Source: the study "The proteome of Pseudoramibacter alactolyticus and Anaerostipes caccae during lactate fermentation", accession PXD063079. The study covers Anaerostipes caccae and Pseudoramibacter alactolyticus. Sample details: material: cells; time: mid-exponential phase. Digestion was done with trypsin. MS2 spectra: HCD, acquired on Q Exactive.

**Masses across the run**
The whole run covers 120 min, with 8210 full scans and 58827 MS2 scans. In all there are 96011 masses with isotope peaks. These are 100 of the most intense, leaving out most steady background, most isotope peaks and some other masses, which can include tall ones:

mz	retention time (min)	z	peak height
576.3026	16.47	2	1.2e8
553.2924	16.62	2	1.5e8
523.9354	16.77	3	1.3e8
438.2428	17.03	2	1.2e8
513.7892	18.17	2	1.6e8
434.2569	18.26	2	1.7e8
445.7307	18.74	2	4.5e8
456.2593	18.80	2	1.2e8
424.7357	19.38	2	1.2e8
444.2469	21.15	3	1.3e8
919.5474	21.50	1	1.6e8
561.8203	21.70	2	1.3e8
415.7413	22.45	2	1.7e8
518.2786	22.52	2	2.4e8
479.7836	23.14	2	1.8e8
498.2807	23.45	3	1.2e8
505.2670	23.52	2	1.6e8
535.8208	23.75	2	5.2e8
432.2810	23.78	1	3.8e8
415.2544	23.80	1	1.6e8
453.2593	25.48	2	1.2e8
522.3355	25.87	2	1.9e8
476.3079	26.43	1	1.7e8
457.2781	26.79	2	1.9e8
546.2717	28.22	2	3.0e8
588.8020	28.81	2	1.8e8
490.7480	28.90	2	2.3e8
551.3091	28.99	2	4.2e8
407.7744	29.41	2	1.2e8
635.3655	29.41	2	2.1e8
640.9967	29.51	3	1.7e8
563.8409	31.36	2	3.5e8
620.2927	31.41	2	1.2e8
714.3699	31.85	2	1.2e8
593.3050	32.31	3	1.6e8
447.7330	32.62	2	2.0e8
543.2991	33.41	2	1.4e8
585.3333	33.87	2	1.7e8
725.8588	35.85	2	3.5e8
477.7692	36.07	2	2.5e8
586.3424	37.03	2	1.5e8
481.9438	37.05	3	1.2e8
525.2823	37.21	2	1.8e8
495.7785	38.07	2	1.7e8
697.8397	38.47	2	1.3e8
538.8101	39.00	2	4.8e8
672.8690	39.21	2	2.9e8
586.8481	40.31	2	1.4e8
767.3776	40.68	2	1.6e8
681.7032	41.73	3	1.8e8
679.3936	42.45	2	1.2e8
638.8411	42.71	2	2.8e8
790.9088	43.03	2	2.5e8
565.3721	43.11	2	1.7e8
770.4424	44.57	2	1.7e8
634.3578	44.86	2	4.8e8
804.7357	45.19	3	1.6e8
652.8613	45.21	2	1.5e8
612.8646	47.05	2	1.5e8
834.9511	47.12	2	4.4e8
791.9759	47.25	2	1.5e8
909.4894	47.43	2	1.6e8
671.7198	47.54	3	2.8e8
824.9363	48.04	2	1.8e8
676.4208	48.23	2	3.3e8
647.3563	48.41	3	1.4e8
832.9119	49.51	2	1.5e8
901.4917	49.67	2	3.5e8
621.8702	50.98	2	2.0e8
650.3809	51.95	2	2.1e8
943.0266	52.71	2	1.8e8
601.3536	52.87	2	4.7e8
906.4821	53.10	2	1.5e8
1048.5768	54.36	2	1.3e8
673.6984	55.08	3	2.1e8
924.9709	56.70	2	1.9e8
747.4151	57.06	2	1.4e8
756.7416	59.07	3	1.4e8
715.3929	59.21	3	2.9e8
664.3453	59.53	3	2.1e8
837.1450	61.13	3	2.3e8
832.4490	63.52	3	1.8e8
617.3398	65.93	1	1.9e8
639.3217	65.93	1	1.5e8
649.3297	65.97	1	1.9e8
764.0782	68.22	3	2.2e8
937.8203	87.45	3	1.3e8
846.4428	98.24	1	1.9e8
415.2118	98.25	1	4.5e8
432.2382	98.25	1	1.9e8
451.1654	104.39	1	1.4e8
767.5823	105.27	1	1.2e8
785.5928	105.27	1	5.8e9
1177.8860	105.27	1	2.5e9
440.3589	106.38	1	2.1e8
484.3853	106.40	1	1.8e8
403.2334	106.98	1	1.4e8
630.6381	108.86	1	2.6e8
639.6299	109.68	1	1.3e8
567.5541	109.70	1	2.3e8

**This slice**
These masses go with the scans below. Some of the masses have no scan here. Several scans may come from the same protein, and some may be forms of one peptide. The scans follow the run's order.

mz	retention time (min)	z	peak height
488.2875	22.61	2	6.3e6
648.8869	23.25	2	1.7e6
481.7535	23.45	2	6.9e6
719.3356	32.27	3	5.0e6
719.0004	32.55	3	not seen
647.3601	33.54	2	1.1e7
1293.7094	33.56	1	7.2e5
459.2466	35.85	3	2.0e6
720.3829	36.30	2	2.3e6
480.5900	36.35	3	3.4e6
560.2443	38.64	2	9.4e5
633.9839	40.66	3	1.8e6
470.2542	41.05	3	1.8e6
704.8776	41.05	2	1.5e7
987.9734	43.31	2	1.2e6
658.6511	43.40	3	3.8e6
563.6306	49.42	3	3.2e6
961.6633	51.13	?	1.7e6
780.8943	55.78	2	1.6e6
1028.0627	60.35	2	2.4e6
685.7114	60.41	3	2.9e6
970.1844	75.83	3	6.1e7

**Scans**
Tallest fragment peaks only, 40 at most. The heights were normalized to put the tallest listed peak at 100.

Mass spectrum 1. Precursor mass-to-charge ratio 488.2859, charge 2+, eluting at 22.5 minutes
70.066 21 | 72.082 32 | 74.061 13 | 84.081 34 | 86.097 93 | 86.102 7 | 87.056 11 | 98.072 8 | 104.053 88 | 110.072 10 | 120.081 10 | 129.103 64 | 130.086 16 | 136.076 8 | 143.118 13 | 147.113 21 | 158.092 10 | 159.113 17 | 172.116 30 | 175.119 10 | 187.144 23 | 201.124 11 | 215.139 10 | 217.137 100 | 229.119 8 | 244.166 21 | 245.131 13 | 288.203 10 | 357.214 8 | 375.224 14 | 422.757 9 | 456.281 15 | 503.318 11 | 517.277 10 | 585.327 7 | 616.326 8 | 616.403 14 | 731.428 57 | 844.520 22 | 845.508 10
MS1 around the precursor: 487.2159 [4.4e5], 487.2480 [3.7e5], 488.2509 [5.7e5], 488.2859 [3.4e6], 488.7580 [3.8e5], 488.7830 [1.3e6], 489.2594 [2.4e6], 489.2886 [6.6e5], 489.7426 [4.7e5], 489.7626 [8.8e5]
Fragment ions: 217.137 [a2] | 86.097 [Imm-L/I] | 104.053 [Imm-M] | 129.103 [y1-H2O] | 731.428 [y6] | 84.081 [Imm-K-NH3] | 72.082 [Imm-V] | 844.520 [y7] | 147.113 [y1] | 130.086 [y1-NH3] | 456.281 [internal-DIKV] | 375.224 [y3] | 616.403 [y5] | 245.131 [b2] | 201.124 [internal-LD-CO] | 503.318 [y4] | 422.757 [y7²⁺] | 357.214 [y3-H2O] | 229.119 [internal-LD]
Peptide call: MLDIKVEK
Conf.: very likely, 90%

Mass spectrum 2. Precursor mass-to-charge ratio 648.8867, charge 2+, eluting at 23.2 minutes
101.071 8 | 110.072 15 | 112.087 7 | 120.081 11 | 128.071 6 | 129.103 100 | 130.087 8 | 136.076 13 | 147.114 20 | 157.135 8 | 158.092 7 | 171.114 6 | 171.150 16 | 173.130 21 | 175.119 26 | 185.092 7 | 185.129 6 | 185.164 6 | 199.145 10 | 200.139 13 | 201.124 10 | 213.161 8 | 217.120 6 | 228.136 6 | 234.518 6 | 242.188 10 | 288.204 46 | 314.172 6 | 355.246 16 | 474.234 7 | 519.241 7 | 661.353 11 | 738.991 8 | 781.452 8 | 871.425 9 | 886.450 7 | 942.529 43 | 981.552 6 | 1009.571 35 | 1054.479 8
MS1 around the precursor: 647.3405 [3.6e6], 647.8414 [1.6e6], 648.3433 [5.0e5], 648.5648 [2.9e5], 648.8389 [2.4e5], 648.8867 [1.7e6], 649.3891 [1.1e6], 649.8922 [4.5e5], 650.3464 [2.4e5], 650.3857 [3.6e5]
Fragment ions: 288.204 [y2] | 942.529 [y8] | 1009.571 [b9] | 175.119 [y1] | 171.150 [a2] | 355.246 [b3] | 199.145 [b2] | 781.452 [b7] | 158.092 [y1-NH3] | 112.087 [Imm-R-NH3]
Peptide call: VVRPVTEVEIR
Conf.: near certain, 99%

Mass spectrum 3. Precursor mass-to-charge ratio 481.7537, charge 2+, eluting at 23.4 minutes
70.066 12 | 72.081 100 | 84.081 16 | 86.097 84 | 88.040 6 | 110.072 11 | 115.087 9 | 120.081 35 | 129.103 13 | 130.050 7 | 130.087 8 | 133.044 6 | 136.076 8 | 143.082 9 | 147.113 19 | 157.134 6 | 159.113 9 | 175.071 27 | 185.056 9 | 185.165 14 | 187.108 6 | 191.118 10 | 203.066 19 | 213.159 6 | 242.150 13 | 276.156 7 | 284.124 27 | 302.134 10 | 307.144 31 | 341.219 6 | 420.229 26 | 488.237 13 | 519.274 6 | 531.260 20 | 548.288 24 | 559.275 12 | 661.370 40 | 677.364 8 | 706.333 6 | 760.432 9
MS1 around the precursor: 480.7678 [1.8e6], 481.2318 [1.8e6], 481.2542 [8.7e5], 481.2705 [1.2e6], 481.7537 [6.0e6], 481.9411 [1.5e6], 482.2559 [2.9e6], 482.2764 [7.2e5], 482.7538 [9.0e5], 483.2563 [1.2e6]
Fragment ions: 72.081 [Imm-V] | 86.097 [Imm-L/I] | 661.370 [y5] | 307.144 [y2] | 175.071 [a2] | 284.124 [b3-H2O] | 420.229 [y3] | 548.288 [y4] | 531.260 [y4-NH3] | 147.113 [y1] | 203.066 [b2] | 84.081 [Imm-K-NH3] | 185.165 [internal-VI-CO] | 242.150 [internal-IQ] | 129.103 [y1-H2O] | 302.134 [b3] | 159.113 [internal-SV-CO] | 185.056 [b2-H2O] | 760.432 [y6] | 130.087 [y1-NH3] | 88.040 [a1] | 187.108 [internal-SV] | 133.044 [Imm-C(cam)] | 213.159 [internal-VI] | 341.219 [internal-VIQ]
Peptide call: DSVIQLC(cam)K
Conf.: near certain, 99%

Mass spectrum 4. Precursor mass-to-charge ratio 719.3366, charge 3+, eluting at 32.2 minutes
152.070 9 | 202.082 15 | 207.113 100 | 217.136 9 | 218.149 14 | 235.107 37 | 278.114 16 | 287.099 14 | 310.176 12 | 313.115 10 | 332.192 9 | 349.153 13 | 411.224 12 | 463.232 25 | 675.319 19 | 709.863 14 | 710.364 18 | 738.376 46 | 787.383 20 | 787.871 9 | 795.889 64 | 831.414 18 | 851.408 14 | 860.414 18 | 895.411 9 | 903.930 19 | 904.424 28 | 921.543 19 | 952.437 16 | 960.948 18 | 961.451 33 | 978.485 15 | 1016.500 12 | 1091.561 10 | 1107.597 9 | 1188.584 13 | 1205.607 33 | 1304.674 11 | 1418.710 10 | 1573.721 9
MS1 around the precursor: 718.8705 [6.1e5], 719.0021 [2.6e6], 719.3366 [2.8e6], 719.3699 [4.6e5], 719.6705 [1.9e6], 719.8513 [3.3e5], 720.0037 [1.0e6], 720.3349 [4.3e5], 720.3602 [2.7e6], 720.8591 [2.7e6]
Fragment ions: 207.113 [a2] | 795.889 [y14²⁺] | 738.376 [y13²⁺] | 235.107 [b2] | 961.451 [y8-NH3] | 1205.607 [y10] | 904.424 [y16²⁺ M+1] | 463.232 [y4] | 787.383 [y14-NH3²⁺] | 903.930 [y16²⁺] | 675.319 [y6] | 960.948 [y17²⁺] | 860.414 [y15²⁺] | 831.414 [y7] | 710.364 [y12²⁺ M+1] | 278.114 [internal-YN] | 952.437 [y17-NH3²⁺] | 202.082 [internal-NS] | 978.485 [y8] | 287.099 [internal-N(deam)GN] | 709.863 [y12²⁺] | 218.149 [y2] | 851.408 [y15-H2O²⁺] | 349.153 [b3] | 1188.584 [y10-NH3] | 1304.674 [y11] | 1418.710 [y12] | 1091.561 [y9] | 1573.721 [y14-NH3] | 895.411 [y16-NH3²⁺] | 332.192 [y3]
Peptide call: AYNSEN(deam)GNVNLFRPDMNAK with an M+1 precursor
Conf.: very likely, 90%

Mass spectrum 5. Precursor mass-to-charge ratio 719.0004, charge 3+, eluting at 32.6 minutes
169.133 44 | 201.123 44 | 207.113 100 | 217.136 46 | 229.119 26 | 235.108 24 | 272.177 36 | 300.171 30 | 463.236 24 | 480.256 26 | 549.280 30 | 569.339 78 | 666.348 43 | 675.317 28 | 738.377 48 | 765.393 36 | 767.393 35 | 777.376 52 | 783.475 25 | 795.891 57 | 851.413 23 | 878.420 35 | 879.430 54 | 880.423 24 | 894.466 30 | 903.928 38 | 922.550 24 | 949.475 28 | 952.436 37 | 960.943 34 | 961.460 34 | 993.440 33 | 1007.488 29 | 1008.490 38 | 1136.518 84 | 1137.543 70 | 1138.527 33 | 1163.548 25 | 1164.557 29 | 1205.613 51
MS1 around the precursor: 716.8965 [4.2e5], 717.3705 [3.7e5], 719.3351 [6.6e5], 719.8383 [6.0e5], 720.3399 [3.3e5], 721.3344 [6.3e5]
Fragment ions: 207.113 [a2] | 795.891 [y14²⁺] | 1205.613 [y10] | 738.377 [y13²⁺] | 201.123 [y2-NH3] | 903.928 [y16²⁺] | 952.436 [y17-NH3²⁺] | 960.943 [y17²⁺] | 961.460 [y8-NH3] | 675.317 [y6] | 235.108 [b2] | 463.236 [y4] | 851.413 [y15-H2O²⁺]
Peptide call: AYNSEN(deam)GNVNLFRPDMNAK
Conf.: very likely, 90%

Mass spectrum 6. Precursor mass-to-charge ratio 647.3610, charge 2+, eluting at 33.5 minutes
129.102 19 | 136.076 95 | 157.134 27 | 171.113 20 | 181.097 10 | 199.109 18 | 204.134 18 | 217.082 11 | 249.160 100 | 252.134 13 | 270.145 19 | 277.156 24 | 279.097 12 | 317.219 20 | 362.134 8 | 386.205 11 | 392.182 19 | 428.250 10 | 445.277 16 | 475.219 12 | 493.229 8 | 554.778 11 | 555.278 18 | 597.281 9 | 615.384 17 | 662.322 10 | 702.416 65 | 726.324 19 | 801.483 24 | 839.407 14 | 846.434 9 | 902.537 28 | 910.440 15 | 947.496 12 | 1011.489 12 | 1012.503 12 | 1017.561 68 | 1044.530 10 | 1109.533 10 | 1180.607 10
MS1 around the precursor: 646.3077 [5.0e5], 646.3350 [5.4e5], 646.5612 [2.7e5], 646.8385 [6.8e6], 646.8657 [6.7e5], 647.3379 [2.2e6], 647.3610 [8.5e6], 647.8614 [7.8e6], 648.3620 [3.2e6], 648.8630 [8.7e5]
Fragment ions: 249.160 [a2] | 136.076 [Imm-Y] | 1017.561 [y10] | 702.416 [y7] | 902.537 [y9] | 277.156 [b2] | 801.483 [y8] | 171.113 [internal-GI] | 317.219 [y3] | 392.182 [b3] | 129.102 [y1-H2O] | 204.134 [y2] | 615.384 [y6] | 445.277 [y4] | 279.097 [internal-YD] | 475.219 [b4-H2O] | 217.082 [internal-DT] | 386.205 [internal-SGIQ] | 428.250 [y4-NH3] | 493.229 [b4]
Peptide call: LYDTVSGIQLGK
Conf.: very likely, 90%
Looks chimeric with: AIPTAIEFM(ox)QR (2+), giving 597.281 [y4] | 726.324 [y5] | 839.407 [y6] | 910.440 [y7] | 1011.489 [y8]

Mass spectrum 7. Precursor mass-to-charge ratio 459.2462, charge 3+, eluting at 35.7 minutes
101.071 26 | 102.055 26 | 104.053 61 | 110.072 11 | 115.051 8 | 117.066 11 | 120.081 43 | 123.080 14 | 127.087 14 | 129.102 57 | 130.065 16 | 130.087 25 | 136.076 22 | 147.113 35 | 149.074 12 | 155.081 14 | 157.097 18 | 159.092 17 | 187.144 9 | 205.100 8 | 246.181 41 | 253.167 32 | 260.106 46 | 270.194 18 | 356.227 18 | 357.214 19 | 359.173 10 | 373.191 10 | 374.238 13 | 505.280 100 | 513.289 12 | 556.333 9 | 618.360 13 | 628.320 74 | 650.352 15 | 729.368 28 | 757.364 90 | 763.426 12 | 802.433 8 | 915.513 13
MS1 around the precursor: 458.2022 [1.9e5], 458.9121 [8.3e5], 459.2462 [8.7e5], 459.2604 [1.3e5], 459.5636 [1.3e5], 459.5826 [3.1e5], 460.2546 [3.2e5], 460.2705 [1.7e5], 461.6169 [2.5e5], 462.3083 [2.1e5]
Fragment ions: 505.280 [y4] | 757.364 [b6] | 628.320 [b5] | 104.053 [Imm-M] | 129.102 [y1-H2O] | 260.106 [internal-MQ] | 246.181 [y2] | 147.113 [y1] | 253.167 [b2-NH3] | 729.368 [a6] | 102.055 [Imm-E] | 101.071 [Imm-Q] | 130.087 [y1-NH3] | 357.214 [y3-NH3] | 270.194 [b2] | 356.227 [y3-H2O] | 159.092 [Imm-W] | 127.087 [b2-NH3²⁺] | 618.360 [y5] | 374.238 [y3] | 513.289 [b4] | 373.191 [internal-IMQ] | 359.173 [internal-MQV]
Peptide call: LRWGDEIMQVK with an M+1 precursor
Conf.: near certain, 99%

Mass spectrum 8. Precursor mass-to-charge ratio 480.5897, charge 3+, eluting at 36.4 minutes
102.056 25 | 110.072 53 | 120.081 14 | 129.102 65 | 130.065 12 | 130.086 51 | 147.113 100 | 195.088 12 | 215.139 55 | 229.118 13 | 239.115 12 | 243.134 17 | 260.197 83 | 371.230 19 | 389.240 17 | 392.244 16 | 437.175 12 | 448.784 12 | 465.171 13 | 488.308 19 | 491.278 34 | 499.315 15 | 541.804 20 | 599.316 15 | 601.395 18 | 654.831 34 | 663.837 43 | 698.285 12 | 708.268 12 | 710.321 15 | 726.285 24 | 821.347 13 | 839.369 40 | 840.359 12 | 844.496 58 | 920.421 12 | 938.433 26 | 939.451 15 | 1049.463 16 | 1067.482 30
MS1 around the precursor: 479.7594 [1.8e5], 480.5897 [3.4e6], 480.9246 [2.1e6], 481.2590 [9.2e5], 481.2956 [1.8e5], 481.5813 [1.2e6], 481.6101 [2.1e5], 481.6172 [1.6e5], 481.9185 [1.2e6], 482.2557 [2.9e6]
Fragment ions: 147.113 [y1] | 260.197 [y2] | 129.102 [y1-H2O] | 844.496 [y7] | 215.139 [a2] | 110.072 [Imm-H] | 130.086 [y1-NH3] | 663.837 [y11²⁺] | 839.369 [b7] | 491.278 [y8²⁺] | 654.831 [y11-H2O²⁺] | 102.056 [Imm-E] | 541.804 [y9²⁺] | 371.230 [y3-H2O] | 488.308 [y4] | 601.395 [y5] | 243.134 [b2] | 389.240 [y3] | 599.316 [y10²⁺] | 229.118 [internal-VE] | 239.115 [internal-TH] | 195.088 [internal-HG]
Peptide call: IEDTHGWIVEIK
Conf.: near certain, 99%

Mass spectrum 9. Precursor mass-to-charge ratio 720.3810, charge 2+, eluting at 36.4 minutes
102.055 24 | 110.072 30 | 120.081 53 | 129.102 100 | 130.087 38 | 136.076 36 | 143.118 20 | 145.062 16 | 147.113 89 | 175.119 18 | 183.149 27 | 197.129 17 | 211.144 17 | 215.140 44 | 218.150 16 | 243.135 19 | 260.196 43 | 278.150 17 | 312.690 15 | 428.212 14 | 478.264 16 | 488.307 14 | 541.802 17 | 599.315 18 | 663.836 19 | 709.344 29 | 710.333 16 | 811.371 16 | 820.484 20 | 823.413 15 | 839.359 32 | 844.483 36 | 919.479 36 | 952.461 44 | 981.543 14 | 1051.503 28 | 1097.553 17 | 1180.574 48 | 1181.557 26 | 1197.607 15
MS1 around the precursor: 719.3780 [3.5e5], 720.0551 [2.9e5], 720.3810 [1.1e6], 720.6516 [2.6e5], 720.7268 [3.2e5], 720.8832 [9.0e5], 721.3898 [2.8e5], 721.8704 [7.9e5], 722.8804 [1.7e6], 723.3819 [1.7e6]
Same neutral mass as scan 8, in a different charge state and at about the same time. Recurring here: that scan's b7, y1, y2, y4, y7, y9²⁺, y10²⁺ and y11²⁺.
Fragment ions: 129.102 [y1-H2O] | 147.113 [y1] | 1180.574 [b10] | 215.140 [a2] | 952.461 [b8] | 260.196 [y2] | 130.087 [y1-NH3] | 844.483 [y7] | 839.359 [b7] | 110.072 [Imm-H] | 1051.503 [b9] | 102.055 [Imm-E] | 243.135 [b2] | 663.836 [y11²⁺] | 599.315 [y10²⁺] | 541.802 [y9²⁺] | 811.371 [a7] | 1197.607 [y10] | 981.543 [y8] | 488.307 [y4]
Peptide call: IEDTHGWIVEIK
Conf.: near certain, 99%

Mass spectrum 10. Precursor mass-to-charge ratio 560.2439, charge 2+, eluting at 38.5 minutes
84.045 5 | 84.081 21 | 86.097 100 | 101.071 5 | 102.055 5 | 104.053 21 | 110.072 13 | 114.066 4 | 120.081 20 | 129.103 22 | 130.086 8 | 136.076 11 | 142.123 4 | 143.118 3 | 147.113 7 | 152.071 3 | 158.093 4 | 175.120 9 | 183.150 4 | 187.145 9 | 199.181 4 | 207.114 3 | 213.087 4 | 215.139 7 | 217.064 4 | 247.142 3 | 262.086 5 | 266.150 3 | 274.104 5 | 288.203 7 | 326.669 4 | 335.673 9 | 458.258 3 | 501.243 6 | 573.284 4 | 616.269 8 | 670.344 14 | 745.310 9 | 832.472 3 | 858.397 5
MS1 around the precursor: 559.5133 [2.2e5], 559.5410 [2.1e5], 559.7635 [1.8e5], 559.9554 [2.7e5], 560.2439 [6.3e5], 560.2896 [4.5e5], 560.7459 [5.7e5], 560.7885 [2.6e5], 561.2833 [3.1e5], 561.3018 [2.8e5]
Fragment ions: 86.097 [Imm-L/I] | 104.053 [Imm-M] | 136.076 [Imm-Y] | 745.310 [y5] | 175.120 [y1] | 102.055 [Imm-E] | 84.045 [Imm-E-H2O] | 262.086 [b2] | 858.397 [y6] | 158.093 [y1-NH3]
Peptide call: M(ox)NLYEDYR
Conf.: long shot, 35%

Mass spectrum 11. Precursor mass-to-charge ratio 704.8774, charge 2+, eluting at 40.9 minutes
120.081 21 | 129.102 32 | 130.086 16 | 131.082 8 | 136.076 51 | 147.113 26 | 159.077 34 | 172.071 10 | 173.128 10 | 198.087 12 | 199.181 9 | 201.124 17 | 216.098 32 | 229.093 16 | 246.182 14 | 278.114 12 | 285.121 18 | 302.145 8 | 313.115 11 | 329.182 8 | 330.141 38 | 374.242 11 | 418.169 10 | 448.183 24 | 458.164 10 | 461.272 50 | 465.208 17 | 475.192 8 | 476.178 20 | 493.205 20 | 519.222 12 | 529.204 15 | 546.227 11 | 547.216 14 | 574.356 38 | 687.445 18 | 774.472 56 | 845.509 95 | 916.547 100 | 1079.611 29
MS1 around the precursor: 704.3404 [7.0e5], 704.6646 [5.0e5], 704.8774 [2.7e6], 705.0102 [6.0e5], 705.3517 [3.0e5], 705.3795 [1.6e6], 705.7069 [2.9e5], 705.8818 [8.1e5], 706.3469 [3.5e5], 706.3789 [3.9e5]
Fragment ions: 916.547 [y9] | 845.509 [y8] | 774.472 [y7] | 136.076 [Imm-Y] | 461.272 [y4] | 330.141 [b4] | 574.356 [y5] | 159.077 [b2] | 129.102 [y1-H2O] | 216.098 [b3] | 1079.611 [y10] | 147.113 [y1] | 493.205 [b5] | 476.178 [b5-NH3] | 687.445 [y6] | 465.208 [a5] | 201.124 [internal-SI] | 130.086 [y1-NH3] | 229.093 [internal-GGN] | 246.182 [y2] | 547.216 [b6-NH3] | 278.114 [internal-NY] | 198.087 [b3-H2O] | 546.227 [b6-H2O] | 374.242 [y3] | 313.115 [b4-NH3] | 172.071 [internal-GN] | 173.128 [internal-SI-CO] | 475.192 [b5-H2O] | 302.145 [a4] | 329.182 [internal-LSQ] | 131.082 [a2]
Peptide call: TGGNYAASILSQVK
Conf.: near certain, 99%

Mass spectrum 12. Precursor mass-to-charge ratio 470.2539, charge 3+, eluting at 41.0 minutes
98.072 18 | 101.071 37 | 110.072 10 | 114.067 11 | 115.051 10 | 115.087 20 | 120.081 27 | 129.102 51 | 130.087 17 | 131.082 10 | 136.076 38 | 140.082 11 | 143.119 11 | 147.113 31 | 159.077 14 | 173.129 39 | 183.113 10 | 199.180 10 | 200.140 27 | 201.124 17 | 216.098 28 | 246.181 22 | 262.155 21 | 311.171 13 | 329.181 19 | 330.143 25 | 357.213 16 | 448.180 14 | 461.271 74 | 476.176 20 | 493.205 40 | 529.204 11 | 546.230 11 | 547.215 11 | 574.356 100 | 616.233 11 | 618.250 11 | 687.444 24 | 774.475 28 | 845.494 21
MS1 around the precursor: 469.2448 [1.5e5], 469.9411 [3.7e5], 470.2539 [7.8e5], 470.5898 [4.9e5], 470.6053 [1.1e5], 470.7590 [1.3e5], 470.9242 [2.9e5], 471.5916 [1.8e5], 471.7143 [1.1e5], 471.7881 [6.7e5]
Same neutral mass as scan 11, at another charge and at about the same time. The peaks in common include scan 11's b4, b5, y1, y2, y4, y5, y6 and y7.
Fragment ions: 574.356 [y5] | 461.271 [y4] | 129.102 [y1-H2O] | 493.205 [b5] | 173.129 [internal-SI-CO] | 136.076 [Imm-Y] | 101.071 [Imm-Q] | 147.113 [y1] | 774.475 [y7] | 216.098 [b3] | 330.143 [b4] | 687.444 [y6] | 246.181 [y2] | 476.176 [b5-NH3] | 329.181 [internal-LSQ] | 130.087 [y1-NH3] | 201.124 [internal-SI] | 357.213 [y3-NH3] | 159.077 [b2] | 311.171 [internal-LSQ-H2O] | 546.230 [b6-H2O] | 547.215 [b6-NH3] | 618.250 [b7-NH3] | 183.113 [internal-SI-H2O] | 131.082 [a2] | 115.051 [internal-GG]
Peptide call: TGGNYAASILSQVK
Conf.: near certain, 99%

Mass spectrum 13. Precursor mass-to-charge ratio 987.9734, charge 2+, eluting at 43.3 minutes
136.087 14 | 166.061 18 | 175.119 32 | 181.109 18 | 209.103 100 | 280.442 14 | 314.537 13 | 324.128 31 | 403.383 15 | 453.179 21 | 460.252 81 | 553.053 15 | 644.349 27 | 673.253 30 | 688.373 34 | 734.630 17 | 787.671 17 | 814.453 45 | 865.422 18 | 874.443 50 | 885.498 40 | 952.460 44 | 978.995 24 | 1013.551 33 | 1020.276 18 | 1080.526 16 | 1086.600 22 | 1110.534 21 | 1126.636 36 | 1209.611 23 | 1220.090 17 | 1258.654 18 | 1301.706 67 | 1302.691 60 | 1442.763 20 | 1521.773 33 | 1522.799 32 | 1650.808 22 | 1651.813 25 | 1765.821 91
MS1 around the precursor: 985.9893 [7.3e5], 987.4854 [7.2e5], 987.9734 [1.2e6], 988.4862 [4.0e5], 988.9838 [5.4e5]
Fragment ions: 209.103 [b2] | 1765.821 [y15] | 460.252 [y4] | 1301.706 [y11] | 874.443 [y7] | 688.373 [y6] | 1521.773 [y13] | 175.119 [y1] | 324.128 [b3] | 673.253 [b6] | 1651.813 [y14 M+1] | 1086.600 [y9] | 1650.808 [y14] | 453.179 [b4] | 181.109 [a2]
Peptide call: AHDEGYSQVLWLDGVER with an M+1 precursor
Conf.: near certain, 99%

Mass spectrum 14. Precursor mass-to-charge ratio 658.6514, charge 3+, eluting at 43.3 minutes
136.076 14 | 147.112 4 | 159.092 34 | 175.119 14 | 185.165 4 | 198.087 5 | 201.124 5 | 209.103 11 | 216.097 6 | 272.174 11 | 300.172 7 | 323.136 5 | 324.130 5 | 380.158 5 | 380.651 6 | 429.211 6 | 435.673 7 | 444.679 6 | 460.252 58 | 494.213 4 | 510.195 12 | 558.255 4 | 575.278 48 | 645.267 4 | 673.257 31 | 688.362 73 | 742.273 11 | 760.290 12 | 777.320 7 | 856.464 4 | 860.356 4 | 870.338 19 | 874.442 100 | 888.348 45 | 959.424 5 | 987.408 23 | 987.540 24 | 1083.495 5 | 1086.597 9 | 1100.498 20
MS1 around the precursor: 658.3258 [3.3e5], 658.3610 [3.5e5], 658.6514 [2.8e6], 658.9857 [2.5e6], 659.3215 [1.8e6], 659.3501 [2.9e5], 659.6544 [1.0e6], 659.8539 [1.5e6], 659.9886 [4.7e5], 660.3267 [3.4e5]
Fragment ions: 874.442 [y7] | 688.362 [y6] | 460.252 [y4] | 575.278 [y5] | 888.348 [b8] | 159.092 [Imm-W] | 673.257 [b6] | 987.408 [b9] | 1100.498 [b10] | 870.338 [b8-H2O] | 136.076 [Imm-Y] | 175.119 [y1] | 760.290 [b7] | 510.195 [b5] | 272.174 [internal-LW-CO] | 209.103 [b2] | 742.273 [b7-H2O] | 1086.597 [y9] | 300.172 [internal-LW] | 435.673 [b8-H2O²⁺] | 216.097 [internal-SQ] | 444.679 [b8²⁺] | 429.211 [y7-NH3²⁺] | 380.651 [b7²⁺] | 959.424 [a9] | 324.130 [b3] | 198.087 [internal-SQ-H2O] | 645.267 [a6] | 860.356 [a8] | 494.213 [b9²⁺] | 558.255 [y5-NH3]
Peptide call: AHDEGYSQVLWLDGVER
Conf.: near certain, 99%

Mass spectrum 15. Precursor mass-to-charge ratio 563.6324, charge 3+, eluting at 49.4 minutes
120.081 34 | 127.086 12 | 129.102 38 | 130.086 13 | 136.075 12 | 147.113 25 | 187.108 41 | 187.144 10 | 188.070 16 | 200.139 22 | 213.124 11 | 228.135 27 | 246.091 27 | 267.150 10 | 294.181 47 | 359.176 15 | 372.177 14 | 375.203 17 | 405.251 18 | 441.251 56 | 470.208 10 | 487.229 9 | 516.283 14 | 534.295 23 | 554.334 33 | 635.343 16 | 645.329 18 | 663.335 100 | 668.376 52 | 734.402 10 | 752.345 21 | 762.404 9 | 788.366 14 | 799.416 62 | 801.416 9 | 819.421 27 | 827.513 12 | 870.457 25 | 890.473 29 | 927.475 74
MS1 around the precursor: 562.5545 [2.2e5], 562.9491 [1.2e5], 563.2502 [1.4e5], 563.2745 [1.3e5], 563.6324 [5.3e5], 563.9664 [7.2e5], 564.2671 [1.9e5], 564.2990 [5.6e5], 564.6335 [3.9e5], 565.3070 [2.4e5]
Fragment ions: 663.335 [b5] | 927.475 [y8] | 799.416 [y6] | 441.251 [y3] | 668.376 [y5] | 294.181 [y2] | 129.102 [y1-H2O] | 120.081 [Imm-F] | 554.334 [y4] | 228.135 [internal-NI] | 246.091 [internal-MN] | 819.421 [b7] | 147.113 [y1] | 870.457 [y7] | 534.295 [b4] | 200.139 [internal-NI-CO] | 645.329 [b5-H2O] | 405.251 [b3] | 375.203 [internal-NIF] | 635.343 [a5] | 359.176 [internal-MNI] | 372.177 [internal-IEE] | 516.283 [b4-H2O] | 130.086 [y1-NH3] | 136.075 [Imm-Y] | 762.404 [b6] | 801.416 [b7-H2O]
Peptide call: KYIEEVGAMNIFFK
Conf.: near certain, 99%

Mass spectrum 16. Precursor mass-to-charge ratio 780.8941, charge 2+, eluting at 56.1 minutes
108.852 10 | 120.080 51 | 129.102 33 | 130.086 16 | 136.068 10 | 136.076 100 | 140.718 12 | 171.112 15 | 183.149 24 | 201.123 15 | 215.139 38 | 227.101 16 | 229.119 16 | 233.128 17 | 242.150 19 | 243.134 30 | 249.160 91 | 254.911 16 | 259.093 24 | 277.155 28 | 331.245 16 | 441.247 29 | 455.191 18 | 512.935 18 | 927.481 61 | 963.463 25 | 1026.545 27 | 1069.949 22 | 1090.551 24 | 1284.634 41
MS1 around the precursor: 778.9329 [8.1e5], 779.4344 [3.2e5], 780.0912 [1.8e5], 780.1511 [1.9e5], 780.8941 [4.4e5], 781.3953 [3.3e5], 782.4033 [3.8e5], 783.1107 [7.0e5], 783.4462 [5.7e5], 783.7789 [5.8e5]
Relative to scan 15, this peptide measures about 128.10 Da lighter. The peaks in common include that scan's y3 and y8. Moved by the same mass: that scan's b3 to 277.155 (b2 here).
Fragment ions: 136.076 [Imm-Y] | 249.160 [a2] | 927.481 [y8] | 120.080 [Imm-F] | 1284.634 [y11] | 215.139 [internal-IE-CO] | 129.102 [y1-H2O] | 243.134 [internal-IE] | 441.247 [y3] | 277.155 [b2] | 1026.545 [y9] | 259.093 [internal-EE] | 130.086 [y1-NH3] | 229.119 [internal-EV] | 201.123 [internal-EV-CO]
Peptide call: YIEEVGAMNIFFK
Conf.: very likely, 90%

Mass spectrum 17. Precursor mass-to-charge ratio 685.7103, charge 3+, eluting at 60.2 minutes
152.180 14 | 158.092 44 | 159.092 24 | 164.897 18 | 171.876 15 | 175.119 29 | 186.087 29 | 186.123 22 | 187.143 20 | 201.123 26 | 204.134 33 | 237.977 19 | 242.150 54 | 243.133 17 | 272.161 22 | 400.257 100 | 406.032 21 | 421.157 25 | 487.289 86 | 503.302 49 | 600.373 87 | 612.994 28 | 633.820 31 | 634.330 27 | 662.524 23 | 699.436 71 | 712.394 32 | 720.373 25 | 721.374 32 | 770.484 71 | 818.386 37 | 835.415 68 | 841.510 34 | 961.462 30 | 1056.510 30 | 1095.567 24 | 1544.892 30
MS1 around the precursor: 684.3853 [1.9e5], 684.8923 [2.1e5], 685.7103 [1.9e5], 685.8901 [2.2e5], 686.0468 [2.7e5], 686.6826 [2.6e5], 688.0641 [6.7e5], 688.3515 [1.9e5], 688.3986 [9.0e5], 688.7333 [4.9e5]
Fragment ions: 400.257 [y4] | 600.373 [y6] | 487.289 [y5] | 699.436 [y7] | 770.484 [y8] | 242.150 [b3] | 841.510 [y9] | 204.134 [y2] | 712.394 [b7] | 201.123 [internal-IS] | 159.092 [Imm-W] | 1095.567 [b11-H2O] | 186.123 [y2-H2O] | 243.133 [internal-LE]
Peptide call: AGILEEVWGTGTAAVISPVGK
Conf.: very likely, 90%

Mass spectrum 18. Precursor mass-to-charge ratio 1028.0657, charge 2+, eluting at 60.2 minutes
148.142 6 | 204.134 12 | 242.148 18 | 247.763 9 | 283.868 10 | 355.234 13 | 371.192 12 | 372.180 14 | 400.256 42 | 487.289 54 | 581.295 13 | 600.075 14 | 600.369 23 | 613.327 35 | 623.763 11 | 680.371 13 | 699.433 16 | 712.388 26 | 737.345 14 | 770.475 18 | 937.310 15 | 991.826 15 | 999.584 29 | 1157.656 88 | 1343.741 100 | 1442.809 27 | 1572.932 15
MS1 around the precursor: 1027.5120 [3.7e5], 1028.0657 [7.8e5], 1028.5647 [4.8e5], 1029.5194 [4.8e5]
Same neutral mass as scan 17, in a different charge state and at about the same time. Recurring here: scan 17's b3, b7, y2, y4, y5, y6, y7 and y8.
Fragment ions: 1343.741 [y14] | 1157.656 [y13] | 487.289 [y5] | 400.256 [y4] | 613.327 [b6] | 999.584 [y11] | 1442.809 [y15] | 712.388 [b7] | 600.369 [y6] | 242.148 [b3] | 770.475 [y8] | 699.433 [y7] | 372.180 [internal-LEE] | 355.234 [b4] | 204.134 [y2]
Peptide call: AGILEEVWGTGTAAVISPVGK
Conf.: near certain, 99%

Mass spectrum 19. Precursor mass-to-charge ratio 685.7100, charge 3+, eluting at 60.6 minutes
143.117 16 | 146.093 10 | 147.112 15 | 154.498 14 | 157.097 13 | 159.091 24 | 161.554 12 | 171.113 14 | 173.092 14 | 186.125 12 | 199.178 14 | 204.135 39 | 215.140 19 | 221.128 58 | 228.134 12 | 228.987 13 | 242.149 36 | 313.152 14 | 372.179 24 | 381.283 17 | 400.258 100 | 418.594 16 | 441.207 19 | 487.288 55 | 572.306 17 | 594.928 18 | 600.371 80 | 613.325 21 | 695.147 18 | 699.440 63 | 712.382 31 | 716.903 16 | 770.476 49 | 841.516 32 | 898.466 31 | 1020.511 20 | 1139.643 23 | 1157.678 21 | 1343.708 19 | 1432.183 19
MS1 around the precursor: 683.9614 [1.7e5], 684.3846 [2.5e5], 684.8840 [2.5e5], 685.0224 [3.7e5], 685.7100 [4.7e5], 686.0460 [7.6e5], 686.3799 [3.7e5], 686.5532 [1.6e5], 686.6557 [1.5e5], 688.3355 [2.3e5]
Same precursor as scan 17 and at about the same time. Recurring here: scan 17's b7, y2, y4, y5, y6, y7, y8 and y9.
Fragment ions: 400.258 [y4] | 600.371 [y6] | 699.440 [y7] | 487.288 [y5] | 770.476 [y8] | 204.135 [y2] | 242.149 [b3] | 841.516 [y9] | 898.466 [b8] | 712.382 [b7] | 372.179 [internal-LEE] | 159.091 [Imm-W] | 1139.643 [y13-H2O] | 613.325 [b6] | 1343.708 [y14] | 143.117 [internal-GI-CO] | 147.112 [y1] | 173.092 [internal-TA] | 171.113 [internal-GI] | 157.097 [internal-VG] | 186.125 [y2-H2O]
Peptide call: AGILEEVWGTGTAAVISPVGK
Conf.: near certain, 99%

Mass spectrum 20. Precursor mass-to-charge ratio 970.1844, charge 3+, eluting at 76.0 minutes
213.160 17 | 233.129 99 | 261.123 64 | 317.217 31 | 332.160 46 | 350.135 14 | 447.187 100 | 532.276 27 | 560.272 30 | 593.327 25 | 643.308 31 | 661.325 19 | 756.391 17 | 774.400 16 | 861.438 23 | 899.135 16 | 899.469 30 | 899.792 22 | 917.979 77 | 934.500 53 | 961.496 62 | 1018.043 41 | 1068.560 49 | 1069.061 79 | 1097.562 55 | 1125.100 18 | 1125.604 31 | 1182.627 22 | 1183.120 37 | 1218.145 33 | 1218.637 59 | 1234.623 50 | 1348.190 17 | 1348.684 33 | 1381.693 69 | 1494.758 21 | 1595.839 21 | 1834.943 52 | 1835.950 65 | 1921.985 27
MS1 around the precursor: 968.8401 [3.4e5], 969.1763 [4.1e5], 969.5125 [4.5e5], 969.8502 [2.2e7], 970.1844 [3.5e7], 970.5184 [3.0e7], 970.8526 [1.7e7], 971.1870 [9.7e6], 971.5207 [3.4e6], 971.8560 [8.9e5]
Fragment ions: 447.187 [internal-PYAD] | 233.129 [internal-PY-CO] | 1069.061 [y20²⁺ M+1] | 917.979 [y17²⁺] | 1381.693 [y12] | 1835.950 [y17 M+1] | 261.123 [internal-PY] | 961.496 [y18²⁺] | 1218.637 [y23²⁺ M+1] | 1097.562 [y10] | 934.500 [y9] | 1834.943 [y17] | 1234.623 [y11] | 1068.560 [y20²⁺] | 332.160 [internal-PYA] | 1018.043 [y19²⁺] | 1183.120 [y22²⁺ M+1] | 1218.145 [y23²⁺] | 1348.684 [y25²⁺ M+1] | 1125.604 [y21²⁺ M+1] | 317.217 [y3] | 560.272 [internal-PYADL] | 899.469 [y25³⁺ M+1] | 1921.985 [y18] | 593.327 [y5] | 1182.627 [y22²⁺] | 1595.839 [y14] | 1494.758 [y13] | 661.325 [internal-PYADLT] | 1125.100 [y21²⁺] | 1348.190 [y25²⁺] | 213.160 [b2] | 899.135 [y25³⁺] | 350.135 [internal-YAD]
Peptide call: IVPYADLTLSPAATIFHYGQGVFEGLK with an M+1 precursor
Conf.: near certain, 99%

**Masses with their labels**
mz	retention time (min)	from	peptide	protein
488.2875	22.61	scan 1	MLDIKVEK	ilvE
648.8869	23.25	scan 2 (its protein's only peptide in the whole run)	VVRPVTEVEIR	Bacterial transferase hexapeptide repeat protein (B0M942) (rests on one peptide)
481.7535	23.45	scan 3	DSVIQLC(cam)K	ilvE
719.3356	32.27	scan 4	AYNSEN(deam)GNVNLFRPDMNAK with an M+1 precursor	ilvE
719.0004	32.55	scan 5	AYNSEN(deam)GNVNLFRPDMNAK	ilvE
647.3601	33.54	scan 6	LYDTVSGIQLGK	ilvE
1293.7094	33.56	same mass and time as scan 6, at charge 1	LYDTVSGIQLGK	ilvE
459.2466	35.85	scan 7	LRWGDEIMQVK with an M+1 precursor	ilvE
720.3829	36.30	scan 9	IEDTHGWIVEIK	ilvE
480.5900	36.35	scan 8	IEDTHGWIVEIK	ilvE
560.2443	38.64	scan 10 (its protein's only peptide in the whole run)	M(ox)NLYEDYR (only a guess)	tnpX, if the peptide is right (rests on one peptide)
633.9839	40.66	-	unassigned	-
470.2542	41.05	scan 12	TGGNYAASILSQVK	ilvE
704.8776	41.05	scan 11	TGGNYAASILSQVK	ilvE
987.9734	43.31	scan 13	AHDEGYSQVLWLDGVER with an M+1 precursor	ilvE
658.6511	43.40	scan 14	AHDEGYSQVLWLDGVER	ilvE
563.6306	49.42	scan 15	KYIEEVGAMNIFFK	ilvE
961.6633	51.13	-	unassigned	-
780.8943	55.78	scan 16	YIEEVGAMNIFFK	ilvE
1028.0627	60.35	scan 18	AGILEEVWGTGTAAVISPVGK	ilvE
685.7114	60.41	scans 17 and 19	AGILEEVWGTGTAAVISPVGK	ilvE
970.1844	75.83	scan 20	IVPYADLTLSPAATIFHYGQGVFEGLK with an M+1 precursor	ilvE

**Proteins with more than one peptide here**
- Scans 1, 3, 4, 5, 6, 7, 8, 9, 11, 12, 13, 14, 15, 16, 17, 18, 19 and 20: 12 peptides of Branched-chain-amino-acid aminotransferase (ilvE, B0M927, Anaerostipes caccae). These scans cover residues 1-8, 48-93, 197-241, 262-269, 291-322 and 333-356 of its 356 residues.